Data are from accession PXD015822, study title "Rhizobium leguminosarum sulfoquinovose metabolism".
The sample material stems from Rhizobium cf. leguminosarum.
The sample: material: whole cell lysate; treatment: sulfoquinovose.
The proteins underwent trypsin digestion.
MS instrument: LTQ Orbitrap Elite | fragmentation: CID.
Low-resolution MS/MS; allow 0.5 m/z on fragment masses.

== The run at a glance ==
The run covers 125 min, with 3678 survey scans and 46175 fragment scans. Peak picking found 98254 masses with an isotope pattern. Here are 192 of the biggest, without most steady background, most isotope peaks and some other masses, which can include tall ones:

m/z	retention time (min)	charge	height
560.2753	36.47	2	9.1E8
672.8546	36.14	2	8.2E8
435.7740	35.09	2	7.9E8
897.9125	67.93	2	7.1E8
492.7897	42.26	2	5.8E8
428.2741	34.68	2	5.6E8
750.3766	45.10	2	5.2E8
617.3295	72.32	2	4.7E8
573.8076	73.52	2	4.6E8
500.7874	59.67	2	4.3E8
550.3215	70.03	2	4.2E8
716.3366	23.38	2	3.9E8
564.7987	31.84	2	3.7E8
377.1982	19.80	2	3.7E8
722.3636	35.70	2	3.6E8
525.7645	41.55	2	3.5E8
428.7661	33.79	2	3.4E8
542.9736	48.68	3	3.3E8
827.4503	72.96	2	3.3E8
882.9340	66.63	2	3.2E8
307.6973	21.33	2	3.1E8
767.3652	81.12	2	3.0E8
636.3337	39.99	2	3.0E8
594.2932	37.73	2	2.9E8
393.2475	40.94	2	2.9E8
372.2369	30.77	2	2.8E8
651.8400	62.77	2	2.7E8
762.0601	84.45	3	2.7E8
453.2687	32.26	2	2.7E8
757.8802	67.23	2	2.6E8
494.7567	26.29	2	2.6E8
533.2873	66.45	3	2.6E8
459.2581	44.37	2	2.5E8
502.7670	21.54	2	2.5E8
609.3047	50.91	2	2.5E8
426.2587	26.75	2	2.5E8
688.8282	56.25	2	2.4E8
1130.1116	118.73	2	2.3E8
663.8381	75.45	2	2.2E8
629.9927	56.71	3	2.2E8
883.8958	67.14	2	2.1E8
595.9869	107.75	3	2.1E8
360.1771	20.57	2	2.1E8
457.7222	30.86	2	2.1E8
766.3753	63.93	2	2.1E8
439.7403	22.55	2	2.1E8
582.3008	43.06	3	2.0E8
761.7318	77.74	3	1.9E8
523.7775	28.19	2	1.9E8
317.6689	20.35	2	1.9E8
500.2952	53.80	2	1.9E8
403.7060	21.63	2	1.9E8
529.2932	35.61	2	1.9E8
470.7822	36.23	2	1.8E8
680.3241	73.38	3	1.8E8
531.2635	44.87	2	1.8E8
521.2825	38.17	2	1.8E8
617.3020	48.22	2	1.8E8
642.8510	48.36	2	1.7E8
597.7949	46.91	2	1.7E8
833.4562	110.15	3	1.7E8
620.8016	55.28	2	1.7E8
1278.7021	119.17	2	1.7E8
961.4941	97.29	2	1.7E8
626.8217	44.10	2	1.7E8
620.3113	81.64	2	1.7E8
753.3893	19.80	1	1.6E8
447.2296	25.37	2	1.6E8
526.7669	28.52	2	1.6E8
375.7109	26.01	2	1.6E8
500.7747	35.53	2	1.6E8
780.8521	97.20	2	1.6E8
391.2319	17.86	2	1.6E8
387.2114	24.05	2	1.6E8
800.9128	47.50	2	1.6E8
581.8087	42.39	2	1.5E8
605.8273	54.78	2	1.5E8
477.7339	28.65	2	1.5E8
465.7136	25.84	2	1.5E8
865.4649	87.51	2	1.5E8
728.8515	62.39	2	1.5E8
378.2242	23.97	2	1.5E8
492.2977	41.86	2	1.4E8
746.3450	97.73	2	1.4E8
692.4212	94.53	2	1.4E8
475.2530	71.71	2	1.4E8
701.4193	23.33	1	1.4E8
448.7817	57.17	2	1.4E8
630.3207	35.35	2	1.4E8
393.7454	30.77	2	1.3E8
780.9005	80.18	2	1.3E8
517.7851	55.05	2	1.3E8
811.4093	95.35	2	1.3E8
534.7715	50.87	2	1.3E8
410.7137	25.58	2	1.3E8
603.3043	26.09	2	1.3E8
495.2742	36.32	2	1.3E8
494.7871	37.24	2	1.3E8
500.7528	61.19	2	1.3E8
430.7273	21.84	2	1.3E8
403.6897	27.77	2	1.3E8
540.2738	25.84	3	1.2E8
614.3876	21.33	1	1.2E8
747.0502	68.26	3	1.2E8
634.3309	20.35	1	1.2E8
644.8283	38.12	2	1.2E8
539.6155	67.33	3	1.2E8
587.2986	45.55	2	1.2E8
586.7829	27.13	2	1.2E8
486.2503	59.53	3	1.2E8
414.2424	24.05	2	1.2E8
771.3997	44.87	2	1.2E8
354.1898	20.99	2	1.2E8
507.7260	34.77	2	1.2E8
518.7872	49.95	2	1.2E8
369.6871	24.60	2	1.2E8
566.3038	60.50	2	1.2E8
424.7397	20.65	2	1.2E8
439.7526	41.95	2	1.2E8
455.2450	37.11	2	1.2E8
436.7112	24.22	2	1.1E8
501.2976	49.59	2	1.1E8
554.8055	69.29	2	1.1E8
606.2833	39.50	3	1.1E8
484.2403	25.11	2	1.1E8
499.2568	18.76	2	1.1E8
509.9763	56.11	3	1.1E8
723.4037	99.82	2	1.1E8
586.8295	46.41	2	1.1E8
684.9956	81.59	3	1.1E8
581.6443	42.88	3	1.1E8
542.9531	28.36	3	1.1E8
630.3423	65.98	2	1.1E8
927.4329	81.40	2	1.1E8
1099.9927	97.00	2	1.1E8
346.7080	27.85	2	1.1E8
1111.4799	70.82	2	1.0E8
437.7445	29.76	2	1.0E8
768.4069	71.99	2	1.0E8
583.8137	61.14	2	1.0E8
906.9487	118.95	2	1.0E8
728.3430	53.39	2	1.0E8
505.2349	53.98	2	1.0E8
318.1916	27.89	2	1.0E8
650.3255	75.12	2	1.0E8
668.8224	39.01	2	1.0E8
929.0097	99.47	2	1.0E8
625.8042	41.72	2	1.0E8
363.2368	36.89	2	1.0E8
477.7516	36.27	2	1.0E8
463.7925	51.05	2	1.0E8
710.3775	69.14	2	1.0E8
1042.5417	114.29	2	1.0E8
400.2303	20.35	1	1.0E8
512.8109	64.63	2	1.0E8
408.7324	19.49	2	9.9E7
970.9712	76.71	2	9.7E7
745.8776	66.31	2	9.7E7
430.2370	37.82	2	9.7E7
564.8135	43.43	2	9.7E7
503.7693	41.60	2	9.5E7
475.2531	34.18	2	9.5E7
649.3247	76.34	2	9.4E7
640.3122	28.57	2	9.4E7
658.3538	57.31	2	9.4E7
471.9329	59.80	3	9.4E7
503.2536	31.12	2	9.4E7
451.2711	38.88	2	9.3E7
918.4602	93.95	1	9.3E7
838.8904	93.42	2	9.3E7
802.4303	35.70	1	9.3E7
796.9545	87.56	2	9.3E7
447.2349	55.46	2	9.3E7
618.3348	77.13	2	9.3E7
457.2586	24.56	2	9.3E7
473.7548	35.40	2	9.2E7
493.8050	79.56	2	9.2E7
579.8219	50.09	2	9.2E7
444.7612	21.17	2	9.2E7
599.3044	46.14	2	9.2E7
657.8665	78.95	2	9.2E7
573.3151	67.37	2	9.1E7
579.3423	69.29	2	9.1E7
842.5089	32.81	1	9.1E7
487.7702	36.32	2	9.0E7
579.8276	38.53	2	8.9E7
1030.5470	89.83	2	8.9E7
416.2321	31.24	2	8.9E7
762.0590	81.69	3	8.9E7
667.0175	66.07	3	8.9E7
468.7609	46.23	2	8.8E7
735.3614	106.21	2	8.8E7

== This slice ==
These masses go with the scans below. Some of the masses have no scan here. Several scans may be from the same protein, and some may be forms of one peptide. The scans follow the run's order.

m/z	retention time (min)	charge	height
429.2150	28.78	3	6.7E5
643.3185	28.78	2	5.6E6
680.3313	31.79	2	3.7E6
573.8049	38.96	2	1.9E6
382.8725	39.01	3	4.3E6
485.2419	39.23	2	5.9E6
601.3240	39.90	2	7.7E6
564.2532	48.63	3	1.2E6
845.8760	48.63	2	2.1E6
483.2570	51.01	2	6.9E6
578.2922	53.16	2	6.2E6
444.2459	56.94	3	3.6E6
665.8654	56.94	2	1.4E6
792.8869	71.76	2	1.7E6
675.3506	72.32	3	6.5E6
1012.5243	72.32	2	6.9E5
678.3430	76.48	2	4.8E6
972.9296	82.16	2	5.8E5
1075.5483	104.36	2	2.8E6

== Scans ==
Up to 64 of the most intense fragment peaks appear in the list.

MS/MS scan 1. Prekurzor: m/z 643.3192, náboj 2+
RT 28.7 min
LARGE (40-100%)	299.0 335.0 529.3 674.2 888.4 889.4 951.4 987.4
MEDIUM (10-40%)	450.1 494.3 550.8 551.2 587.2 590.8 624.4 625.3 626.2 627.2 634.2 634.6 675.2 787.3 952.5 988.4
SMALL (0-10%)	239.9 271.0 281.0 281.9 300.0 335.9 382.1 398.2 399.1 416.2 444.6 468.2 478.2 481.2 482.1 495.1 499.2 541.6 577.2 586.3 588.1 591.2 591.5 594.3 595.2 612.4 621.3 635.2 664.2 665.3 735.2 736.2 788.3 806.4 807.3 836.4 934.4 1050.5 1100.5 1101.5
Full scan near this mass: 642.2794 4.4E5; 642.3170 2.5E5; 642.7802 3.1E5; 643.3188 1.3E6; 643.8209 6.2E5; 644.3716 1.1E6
Top hit: NALVTLSHDC[Carbamidomethyl]R
Probability: 0.99
From: Lytic murein transglycosylase (HLI17_16445, A0A7Y2R620, Rhizobium laguerreae)
Labelled peaks:
mz,ion
335.0,y2
450.1,y3
587.2,y4
674.2,y5
787.3,y6
888.4,y7
987.4,y8
494.3,y8++
1100.5,y9
550.8,y9++
586.3,y10++
299.0,b3
398.2,b4
499.2,b5
612.4,b6
836.4,b8
951.4,b9
577.2,y10-H2O++
281.0,b3-H2O
281.9,b3-NH3
481.2,b5-H2O
594.3,b6-H2O
934.4,b9-NH3
271.0,a3
634.2,p-H2O++
588.1,y4 13C
675.2,y5 13C
788.3,y6 13C
889.4,y7 13C
952.5,b9 13C
988.4,y8 13C
1101.5,y9 13C

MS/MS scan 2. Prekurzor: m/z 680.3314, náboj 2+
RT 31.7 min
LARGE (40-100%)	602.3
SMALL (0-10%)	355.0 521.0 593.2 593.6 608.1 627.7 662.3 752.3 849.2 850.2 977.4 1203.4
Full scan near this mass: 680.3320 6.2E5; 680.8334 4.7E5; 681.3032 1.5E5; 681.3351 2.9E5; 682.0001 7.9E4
Top hit: GVPEQGLASDQMK
Probability: 0.90
From: Lytic murein transglycosylase (HLI17_16445, A0A7Y2R620, Rhizobium laguerreae)
Labelled peaks:
mz,ion
521.0,y4
608.1,y5
849.2,y8
1203.4,y11
602.3,y11++
752.3,b8
593.2,y11-H2O++
850.2,y8 13C

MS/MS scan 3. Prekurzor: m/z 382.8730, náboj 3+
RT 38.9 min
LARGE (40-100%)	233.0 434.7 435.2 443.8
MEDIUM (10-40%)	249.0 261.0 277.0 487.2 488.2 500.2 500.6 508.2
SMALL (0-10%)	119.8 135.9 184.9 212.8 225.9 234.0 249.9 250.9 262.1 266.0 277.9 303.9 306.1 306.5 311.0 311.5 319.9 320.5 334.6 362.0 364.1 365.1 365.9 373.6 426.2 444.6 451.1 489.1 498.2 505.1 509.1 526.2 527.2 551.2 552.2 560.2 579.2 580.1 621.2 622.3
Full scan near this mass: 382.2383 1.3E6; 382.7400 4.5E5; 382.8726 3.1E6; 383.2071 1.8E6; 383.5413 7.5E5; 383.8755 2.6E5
Top hit: FIQHLGFER
Probability: 0.99
From: Lytic murein transglycosylase (HLI17_16445, A0A7Y2R620, Rhizobium laguerreae)
Labelled peaks:
mz,ion
303.9,y2
451.1,y3
508.2,y4
443.8,y7++
500.2,y8++
261.0,b2
526.2,b4
487.2,b8++
434.7,y7-H2O++
233.0,a2
311.0,y5++ or b5-H2O++
509.1,y4 13C
527.2,b4 13C

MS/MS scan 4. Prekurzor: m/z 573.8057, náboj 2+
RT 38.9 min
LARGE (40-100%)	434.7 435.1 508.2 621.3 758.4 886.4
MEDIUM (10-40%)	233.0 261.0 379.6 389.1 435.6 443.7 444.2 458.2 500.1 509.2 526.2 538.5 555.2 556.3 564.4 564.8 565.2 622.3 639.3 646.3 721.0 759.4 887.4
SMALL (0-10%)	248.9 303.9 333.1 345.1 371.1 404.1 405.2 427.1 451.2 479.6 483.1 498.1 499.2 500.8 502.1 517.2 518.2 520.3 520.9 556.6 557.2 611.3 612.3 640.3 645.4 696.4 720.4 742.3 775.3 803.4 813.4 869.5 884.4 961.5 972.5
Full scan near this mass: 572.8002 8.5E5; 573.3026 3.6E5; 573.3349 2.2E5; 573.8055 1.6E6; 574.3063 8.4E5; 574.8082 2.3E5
Same neutral mass as scan 3, in a different charge state and at about the same time. The peaks in common include that scan's b2, b4, y3, y4, y7++ and y8++.
Top hit: FIQHLGFER
Probability: 0.99
From: Lytic murein transglycosylase (HLI17_16445, A0A7Y2R620, Rhizobium laguerreae)
Labelled peaks:
mz,ion
451.2,y3
508.2,y4
621.3,y5
758.4,y6
379.6,y6++
886.4,y7
443.7,y7++
500.1,y8++
261.0,b2
389.1,b3
526.2,b4
639.3,b5
696.4,b6
972.5,b8
371.1,b3-H2O
233.0,a2
611.3,a5
564.8,p-H2O++
622.3,y5 13C
640.3,b5 13C
759.4,y6 13C
887.4,y7 13C

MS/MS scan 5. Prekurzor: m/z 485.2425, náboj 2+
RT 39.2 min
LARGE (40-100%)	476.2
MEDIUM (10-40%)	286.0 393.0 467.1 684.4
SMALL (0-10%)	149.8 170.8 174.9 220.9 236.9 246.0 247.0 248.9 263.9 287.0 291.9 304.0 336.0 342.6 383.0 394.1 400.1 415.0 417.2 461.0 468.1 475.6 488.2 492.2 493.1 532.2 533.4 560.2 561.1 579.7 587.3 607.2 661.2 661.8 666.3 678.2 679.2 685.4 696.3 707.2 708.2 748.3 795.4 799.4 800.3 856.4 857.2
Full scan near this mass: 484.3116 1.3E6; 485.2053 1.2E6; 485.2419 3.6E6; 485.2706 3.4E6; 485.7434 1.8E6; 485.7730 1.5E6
Top hit: QYADVFAR
Probability: 0.98
From: a variant or close relative of Lytic murein transglycosylase (HLI17_16445, A0A7Y2R620, Rhizobium laguerreae)
Labelled peaks:
mz,ion
174.9,y1
246.0,y2
393.0,y3
492.2,y4
607.2,y5
304.0,y5++
678.2,y6
461.0,b4-NH3
560.2,b5-NH3
707.2,b6-NH3
476.2,p-H2O++
394.1,y3 13C
493.1,y4 13C
561.1,b5-NH3 13C
679.2,y6 13C

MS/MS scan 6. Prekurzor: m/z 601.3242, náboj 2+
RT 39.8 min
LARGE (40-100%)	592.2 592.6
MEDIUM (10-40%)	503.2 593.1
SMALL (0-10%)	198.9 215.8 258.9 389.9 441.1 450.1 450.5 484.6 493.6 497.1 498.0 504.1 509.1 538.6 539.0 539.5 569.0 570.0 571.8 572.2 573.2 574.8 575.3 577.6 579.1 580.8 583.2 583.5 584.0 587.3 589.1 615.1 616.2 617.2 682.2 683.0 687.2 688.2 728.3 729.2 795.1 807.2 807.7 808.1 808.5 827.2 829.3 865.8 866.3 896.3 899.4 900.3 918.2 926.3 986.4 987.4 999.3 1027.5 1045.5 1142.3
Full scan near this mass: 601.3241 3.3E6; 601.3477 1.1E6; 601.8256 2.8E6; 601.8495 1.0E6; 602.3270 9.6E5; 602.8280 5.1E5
Top hit: QSSPDAILTAAK
Probability: 0.99
From: Lytic murein transglycosylase (HLI17_16445, A0A7Y2R620, Rhizobium laguerreae)
Labelled peaks:
mz,ion
389.9,y4
503.2,y5
616.2,y6
687.2,y7
899.4,y9
450.1,y9++
986.4,y10
493.6,y10++
484.6,y10-H2O++
498.0,b5-NH3
569.0,b6-NH3
682.2,b7-NH3
592.2,p-H2O++
504.1,y5 13C
570.0,b6-NH3 13C
617.2,y6 13C
683.0,b7-NH3 13C
688.2,y7 13C
900.3,y9 13C
987.4,y10 13C

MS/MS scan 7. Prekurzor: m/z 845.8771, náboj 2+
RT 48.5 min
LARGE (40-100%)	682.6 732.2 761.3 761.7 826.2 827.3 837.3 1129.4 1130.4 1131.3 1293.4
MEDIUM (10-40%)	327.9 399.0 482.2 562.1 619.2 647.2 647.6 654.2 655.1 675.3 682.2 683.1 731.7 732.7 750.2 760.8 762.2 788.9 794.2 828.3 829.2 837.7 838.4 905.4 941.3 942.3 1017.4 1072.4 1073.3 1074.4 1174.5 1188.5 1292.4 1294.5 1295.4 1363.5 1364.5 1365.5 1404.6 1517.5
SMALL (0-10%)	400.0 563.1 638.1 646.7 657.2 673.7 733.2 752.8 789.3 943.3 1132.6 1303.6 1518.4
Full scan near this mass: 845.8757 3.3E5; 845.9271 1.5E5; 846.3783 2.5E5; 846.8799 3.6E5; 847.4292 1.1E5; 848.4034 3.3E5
Top hit: DIVAYGMDGDGDGHIR
Probability: 0.99
From: Lytic murein transglycosylase (HLI17_16445, A0A7Y2R620, Rhizobium laguerreae)
Labelled peaks:
mz,ion
482.2,y4
654.2,y6
826.2,y8
941.3,y9
1072.4,y10
1129.4,y11
1292.4,y12
646.7,y12++
1363.5,y13
682.6,y13++
731.7,y14++
327.9,b3
399.0,b4
562.1,b5
619.2,b6
750.2,b7
400.0,b4 13C
563.1,b5 13C
942.3,y9 13C

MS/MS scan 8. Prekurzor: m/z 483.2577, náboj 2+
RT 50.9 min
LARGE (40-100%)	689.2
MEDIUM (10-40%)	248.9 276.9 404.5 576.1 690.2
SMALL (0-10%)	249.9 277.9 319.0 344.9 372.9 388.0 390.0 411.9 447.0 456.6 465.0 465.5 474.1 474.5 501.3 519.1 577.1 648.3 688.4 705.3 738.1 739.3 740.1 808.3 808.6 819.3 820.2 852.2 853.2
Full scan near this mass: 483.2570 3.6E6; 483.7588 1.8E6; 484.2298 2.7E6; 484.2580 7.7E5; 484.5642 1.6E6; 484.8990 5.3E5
Top hit: IYLEWNK
Probability: 0.99
From: Lytic murein transglycosylase (HLI17_16445, A0A7Y2R620, Rhizobium laguerreae)
Labelled peaks:
mz,ion
447.0,y3
576.1,y4
689.2,y5
344.9,y5++
852.2,y6
276.9,b2
390.0,b3
519.1,b4
705.3,b5
819.3,b6
248.9,a2
474.1,p-H2O++
577.1,y4 13C
690.2,y5 13C
853.2,y6 13C

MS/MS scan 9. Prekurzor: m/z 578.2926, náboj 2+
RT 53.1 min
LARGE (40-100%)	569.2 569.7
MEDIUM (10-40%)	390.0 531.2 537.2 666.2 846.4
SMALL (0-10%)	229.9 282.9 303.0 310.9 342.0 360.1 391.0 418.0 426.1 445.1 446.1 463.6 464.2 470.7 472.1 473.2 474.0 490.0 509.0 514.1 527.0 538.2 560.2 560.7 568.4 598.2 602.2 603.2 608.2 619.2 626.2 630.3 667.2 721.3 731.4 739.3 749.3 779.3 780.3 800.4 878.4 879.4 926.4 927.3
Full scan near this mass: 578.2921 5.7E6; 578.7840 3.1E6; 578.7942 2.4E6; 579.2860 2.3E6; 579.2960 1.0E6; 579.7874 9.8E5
Top hit: QTFLEFSQR
Probability: 0.99
From: Lytic murein transglycosylase (HLI17_16445, A0A7Y2R620, Rhizobium laguerreae)
Labelled peaks:
mz,ion
390.0,y3
537.2,y4
666.2,y5
779.3,y6
926.4,y7
473.2,b4-NH3
602.2,b5-NH3
749.3,b6-NH3
569.2,p-H2O++
391.0,y3 13C
474.0,b4-NH3 13C
538.2,y4 13C
603.2,b5-NH3 13C
667.2,y5 13C
780.3,y6 13C
927.3,y7 13C

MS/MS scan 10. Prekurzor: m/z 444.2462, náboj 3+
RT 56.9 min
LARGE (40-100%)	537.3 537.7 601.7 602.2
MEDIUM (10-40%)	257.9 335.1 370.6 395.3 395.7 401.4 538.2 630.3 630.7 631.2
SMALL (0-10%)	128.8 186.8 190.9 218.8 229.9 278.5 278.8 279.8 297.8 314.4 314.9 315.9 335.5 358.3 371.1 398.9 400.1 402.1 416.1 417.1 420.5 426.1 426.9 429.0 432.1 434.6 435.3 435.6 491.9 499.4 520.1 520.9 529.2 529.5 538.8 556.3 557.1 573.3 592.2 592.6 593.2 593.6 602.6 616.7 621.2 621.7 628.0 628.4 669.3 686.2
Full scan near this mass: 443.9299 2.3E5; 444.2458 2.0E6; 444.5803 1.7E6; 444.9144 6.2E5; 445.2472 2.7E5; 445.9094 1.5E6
Top hit: AGEWFALGVKPR
Probability: 0.99
From: Lytic murein transglycosylase (HLI17_16445, A0A7Y2R620, Rhizobium laguerreae)
Labelled peaks:
mz,ion
400.1,y3
499.4,y4
556.3,y5
669.3,y6
335.1,y6++
370.6,y7++
537.3,y9++
601.7,y10++
401.4,y10+++
630.3,y11++
128.8,b2
257.9,b3
395.7,y10-H2O+++
426.1,b4-H2O
229.9,a3
557.1,y5 13C

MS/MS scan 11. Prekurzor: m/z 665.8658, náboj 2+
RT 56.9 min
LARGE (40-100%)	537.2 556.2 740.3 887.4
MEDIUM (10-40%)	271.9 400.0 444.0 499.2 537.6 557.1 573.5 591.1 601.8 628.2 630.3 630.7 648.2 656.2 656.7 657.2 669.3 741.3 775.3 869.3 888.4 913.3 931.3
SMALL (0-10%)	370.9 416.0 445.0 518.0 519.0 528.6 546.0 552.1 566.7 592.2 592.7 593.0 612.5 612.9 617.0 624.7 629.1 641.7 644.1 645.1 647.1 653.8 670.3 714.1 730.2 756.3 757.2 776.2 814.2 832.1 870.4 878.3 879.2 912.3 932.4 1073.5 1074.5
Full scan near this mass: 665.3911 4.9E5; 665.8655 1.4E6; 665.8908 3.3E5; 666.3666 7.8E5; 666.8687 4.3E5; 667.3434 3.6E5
Same neutral mass as scan 10, in a different charge state and at about the same time. The peaks in common include that scan's y3, y4, y5, y6, y9++, y10++ and y11++.
Top hit: AGEWFALGVKPR
Probability: 0.99
From: Lytic murein transglycosylase (HLI17_16445, A0A7Y2R620, Rhizobium laguerreae)
Labelled peaks:
mz,ion
271.9,y2
400.0,y3
499.2,y4
556.2,y5
669.3,y6
740.3,y7
887.4,y8
1073.5,y9
537.2,y9++
601.8,y10++
630.3,y11++
444.0,b4
591.1,b5
775.3,b7
832.1,b8
931.3,b9
869.3,y8-H2O
644.1,b6-H2O
814.2,b8-H2O
913.3,b9-H2O
416.0,a4
656.7,p-H2O++
445.0,b4 13C
557.1,y5 13C
670.3,y6 13C
741.3,y7 13C
776.2,b7 13C
888.4,y8 13C
932.4,b9 13C

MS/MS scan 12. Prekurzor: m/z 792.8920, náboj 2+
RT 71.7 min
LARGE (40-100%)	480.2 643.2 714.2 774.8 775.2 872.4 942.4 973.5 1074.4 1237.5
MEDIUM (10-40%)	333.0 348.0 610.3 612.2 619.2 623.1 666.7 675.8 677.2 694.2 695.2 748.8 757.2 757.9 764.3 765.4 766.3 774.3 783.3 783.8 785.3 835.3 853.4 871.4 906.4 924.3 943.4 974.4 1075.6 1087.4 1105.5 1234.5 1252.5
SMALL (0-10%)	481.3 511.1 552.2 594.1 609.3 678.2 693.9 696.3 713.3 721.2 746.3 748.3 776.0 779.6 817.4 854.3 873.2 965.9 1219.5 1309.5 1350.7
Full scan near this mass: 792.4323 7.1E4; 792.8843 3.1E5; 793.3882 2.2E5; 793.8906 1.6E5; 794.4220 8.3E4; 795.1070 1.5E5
Top hit: SFIYTTSAAYFGTR
Probability: 0.90
From: Lytic murein transglycosylase (HLI17_16445, A0A7Y2R620, Rhizobium laguerreae)
Labelled peaks:
mz,ion
333.0,y3
480.2,y4
643.2,y5
714.2,y6
785.3,y7
872.4,y8
973.5,y9
1074.4,y10
1237.5,y11
619.2,y11++
1350.7,y12
675.8,y12++
348.0,b3
511.1,b4
612.2,b5
713.3,b6
871.4,b8
942.4,b9
1105.5,b10
1252.5,b11
1309.5,b12
1219.5,y11-H2O
594.1,b5-H2O
695.2,b6-H2O
853.4,b8-H2O
924.3,b9-H2O
1087.4,b10-H2O
1234.5,b11-H2O
783.8,p-H2O++
481.3,y4 13C
873.2,y8 13C
943.4,b9 13C
974.4,y9 13C
1075.6,y10 13C

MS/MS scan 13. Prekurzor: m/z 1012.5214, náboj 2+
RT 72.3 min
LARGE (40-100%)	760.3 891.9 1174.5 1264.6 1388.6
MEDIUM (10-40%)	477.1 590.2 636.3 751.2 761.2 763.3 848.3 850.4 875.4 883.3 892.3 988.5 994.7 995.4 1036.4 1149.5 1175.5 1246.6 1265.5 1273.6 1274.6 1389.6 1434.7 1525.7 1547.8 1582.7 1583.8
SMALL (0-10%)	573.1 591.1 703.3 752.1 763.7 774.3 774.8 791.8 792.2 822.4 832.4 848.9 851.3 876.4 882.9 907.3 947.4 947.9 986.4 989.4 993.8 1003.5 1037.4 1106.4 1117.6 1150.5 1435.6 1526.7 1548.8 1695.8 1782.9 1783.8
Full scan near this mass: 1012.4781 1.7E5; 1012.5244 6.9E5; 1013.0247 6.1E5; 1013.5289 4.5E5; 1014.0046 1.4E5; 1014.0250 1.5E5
Top hit: LQSLGHDVGEIDGILGSGTR
Probability: 0.99
From: Lytic murein transglycosylase (HLI17_16445, A0A7Y2R620, Rhizobium laguerreae)
Labelled peaks:
mz,ion
477.1,y5
590.2,y6
703.3,y7
760.3,y8
875.4,y9
988.5,y10
1117.6,y11
1174.5,y12
1273.6,y13
1388.6,y14
1525.7,y15
763.3,y15++
1582.7,y16
791.8,y16++
1695.8,y17
848.3,y17++
1782.9,y18
891.9,y18++
636.3,b6
751.2,b7
850.4,b8
907.3,b9
1036.4,b10
1149.5,b11
1264.6,b12
1434.7,b14
1547.8,b15
774.3,b15++
882.9,y18-H2O++
832.4,b8-H2O
1246.6,b12-H2O
822.4,a8
1003.5,p-H2O++
591.1,y6 13C
752.1,b7 13C
761.2,y8 13C
851.3,b8 13C
876.4,y9 13C
989.4,y10 13C
1037.4,b10 13C
1150.5,b11 13C
1175.5,y12 13C
1265.5,b12 13C
1274.6,y13 13C
1389.6,y14 13C
1435.6,b14 13C
1526.7,y15 13C
1548.8,b15 13C
1583.8,y16 13C
1783.8,y18 13C

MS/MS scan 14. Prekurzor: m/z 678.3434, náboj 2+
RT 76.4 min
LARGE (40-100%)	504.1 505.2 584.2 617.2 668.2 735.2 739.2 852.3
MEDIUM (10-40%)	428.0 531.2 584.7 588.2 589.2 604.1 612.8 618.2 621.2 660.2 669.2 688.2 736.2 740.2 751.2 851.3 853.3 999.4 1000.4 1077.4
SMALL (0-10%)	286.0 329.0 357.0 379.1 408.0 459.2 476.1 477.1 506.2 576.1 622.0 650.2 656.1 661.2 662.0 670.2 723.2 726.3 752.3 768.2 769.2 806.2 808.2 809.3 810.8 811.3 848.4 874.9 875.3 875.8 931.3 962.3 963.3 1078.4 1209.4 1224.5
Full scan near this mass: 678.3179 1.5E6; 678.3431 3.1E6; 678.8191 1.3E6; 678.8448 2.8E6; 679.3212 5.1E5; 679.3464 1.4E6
Top hit: MGPAFIAYPNFK
Probability: 0.99
From: Lytic murein transglycosylase (HLI17_16445, A0A7Y2R620, Rhizobium laguerreae)
Labelled peaks:
mz,ion
408.0,y3
505.2,y4
668.2,y5
739.2,y6
852.3,y7
999.4,y8
584.2,y10++
1224.5,y11
612.8,y11++
286.0,b3
357.0,b4
504.1,b5
617.2,b6
688.2,b7
851.3,b8
1209.4,b11
650.2,y5-H2O
931.3,b9-NH3
329.0,a4
476.1,a5
660.2,a7
506.2,y4 13C
618.2,b6 13C
740.2,y6 13C
853.3,y7 13C
1000.4,y8 13C

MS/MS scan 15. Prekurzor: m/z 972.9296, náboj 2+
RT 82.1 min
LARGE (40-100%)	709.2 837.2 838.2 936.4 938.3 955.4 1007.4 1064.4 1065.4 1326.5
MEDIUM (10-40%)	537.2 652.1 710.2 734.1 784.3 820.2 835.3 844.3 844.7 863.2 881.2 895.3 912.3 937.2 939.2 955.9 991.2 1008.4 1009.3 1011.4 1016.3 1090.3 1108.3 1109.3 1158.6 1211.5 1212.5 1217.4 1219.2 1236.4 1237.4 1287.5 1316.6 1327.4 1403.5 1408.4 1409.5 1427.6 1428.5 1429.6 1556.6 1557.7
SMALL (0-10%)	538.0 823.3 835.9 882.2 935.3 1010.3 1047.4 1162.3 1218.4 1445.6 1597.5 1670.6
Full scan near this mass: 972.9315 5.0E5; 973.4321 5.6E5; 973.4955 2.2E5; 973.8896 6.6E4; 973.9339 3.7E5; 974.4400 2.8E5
Top hit: WAMETDFGAVQGDFNTR
Probability: 0.99
From: Lytic murein transglycosylase (HLI17_16445, A0A7Y2R620, Rhizobium laguerreae)
Labelled peaks:
mz,ion
537.2,y4
652.1,y5
709.2,y6
837.2,y7
936.4,y8
1007.4,y9
1064.4,y10
1211.5,y11
1326.5,y12
1427.6,y13
1556.6,y14
844.3,y15++
734.1,b6
881.2,b7
938.3,b8
1009.3,b9
1108.3,b10
1236.4,b11
1408.4,b13
820.2,y7-NH3
1047.4,y10-NH3
1670.6,y15-NH3
863.2,b7-H2O
1090.3,b10-H2O
538.0,y4 13C
710.2,y6 13C
838.2,y7 13C
882.2,b7 13C
937.2,y8 13C
939.2,b8 13C
1008.4,y9 13C
1010.3,b9 13C
1065.4,y10 13C
1109.3,b10 13C
1212.5,y11 13C
1237.4,b11 13C
1327.4,y12 13C
1409.5,b13 13C
1428.5,y13 13C
1557.7,y14 13C

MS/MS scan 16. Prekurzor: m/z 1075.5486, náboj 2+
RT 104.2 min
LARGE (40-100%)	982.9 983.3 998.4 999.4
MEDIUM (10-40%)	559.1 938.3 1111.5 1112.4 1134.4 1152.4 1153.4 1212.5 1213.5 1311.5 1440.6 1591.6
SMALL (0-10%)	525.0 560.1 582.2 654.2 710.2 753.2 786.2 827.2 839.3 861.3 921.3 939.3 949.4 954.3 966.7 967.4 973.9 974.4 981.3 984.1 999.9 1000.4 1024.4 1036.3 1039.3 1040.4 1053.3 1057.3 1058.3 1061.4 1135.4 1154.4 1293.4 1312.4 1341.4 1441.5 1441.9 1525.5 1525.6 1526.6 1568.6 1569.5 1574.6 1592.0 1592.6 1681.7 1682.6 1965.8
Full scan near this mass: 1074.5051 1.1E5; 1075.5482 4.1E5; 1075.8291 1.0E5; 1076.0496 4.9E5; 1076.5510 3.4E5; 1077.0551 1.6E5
Top hit: GQPWLQEVTLPDNLPWEK
Probability: 0.99
From: Lytic murein transglycosylase (HLI17_16445, A0A7Y2R620, Rhizobium laguerreae)
Labelled peaks:
mz,ion
559.1,y4
786.2,y6
998.4,y8
1111.5,y9
1212.5,y10
1311.5,y11
1440.6,y12
1568.6,y13
1681.7,y14
983.3,y16++
582.2,b5
710.2,b6
839.3,b7
938.3,b8
1039.3,b9
1152.4,b10
1591.6,b14
654.2,y5-H2O
981.3,y8-NH3
1293.4,y11-H2O
921.3,b8-NH3
1134.4,b10-H2O
1574.6,b14-NH3
560.1,y4 13C
939.3,b8 13C
999.4,y8 13C
1040.4,b9 13C
1112.4,y9 13C
1153.4,b10 13C
1213.5,y10 13C
1312.4,y11 13C
1441.5,y12 13C
1569.5,y13 13C
1682.6,y14 13C

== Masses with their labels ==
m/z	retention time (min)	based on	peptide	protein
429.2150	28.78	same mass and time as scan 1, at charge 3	NALVTLSHDC[Carbamidomethyl]R	Lytic murein transglycosylase (A0A7Y2R620)
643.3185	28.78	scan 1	NALVTLSHDC[Carbamidomethyl]R	Lytic murein transglycosylase (A0A7Y2R620)
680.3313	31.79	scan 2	GVPEQGLASDQMK	Lytic murein transglycosylase (A0A7Y2R620)
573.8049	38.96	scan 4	FIQHLGFER	Lytic murein transglycosylase (A0A7Y2R620)
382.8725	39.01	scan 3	FIQHLGFER	Lytic murein transglycosylase (A0A7Y2R620)
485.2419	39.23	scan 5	QYADVFAR	a variant or close relative of Lytic murein transglycosylase (A0A7Y2R620)
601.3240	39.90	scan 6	QSSPDAILTAAK	Lytic murein transglycosylase (A0A7Y2R620)
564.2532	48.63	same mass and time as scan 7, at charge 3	DIVAYGMDGDGDGHIR	Lytic murein transglycosylase (A0A7Y2R620)
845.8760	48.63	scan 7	DIVAYGMDGDGDGHIR	Lytic murein transglycosylase (A0A7Y2R620)
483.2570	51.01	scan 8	IYLEWNK	Lytic murein transglycosylase (A0A7Y2R620)
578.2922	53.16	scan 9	QTFLEFSQR	Lytic murein transglycosylase (A0A7Y2R620)
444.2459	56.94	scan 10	AGEWFALGVKPR	Lytic murein transglycosylase (A0A7Y2R620)
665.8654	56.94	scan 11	AGEWFALGVKPR	Lytic murein transglycosylase (A0A7Y2R620)
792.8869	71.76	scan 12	SFIYTTSAAYFGTR	Lytic murein transglycosylase (A0A7Y2R620)
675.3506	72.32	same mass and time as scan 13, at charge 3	LQSLGHDVGEIDGILGSGTR	Lytic murein transglycosylase (A0A7Y2R620)
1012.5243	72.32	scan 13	LQSLGHDVGEIDGILGSGTR	Lytic murein transglycosylase (A0A7Y2R620)
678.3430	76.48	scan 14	MGPAFIAYPNFK	Lytic murein transglycosylase (A0A7Y2R620)
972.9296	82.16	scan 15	WAMETDFGAVQGDFNTR	Lytic murein transglycosylase (A0A7Y2R620)
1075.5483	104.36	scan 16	GQPWLQEVTLPDNLPWEK	Lytic murein transglycosylase (A0A7Y2R620)

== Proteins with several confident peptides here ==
- Scans 1, 2, 3, 4, 5, 6, 7, 8, 9, 10, 11, 12, 13, 14, 15 and 16: 14 peptides of Lytic murein transglycosylase (HLI17_16445, A0A7Y2R620, Rhizobium laguerreae) or of its close relatives.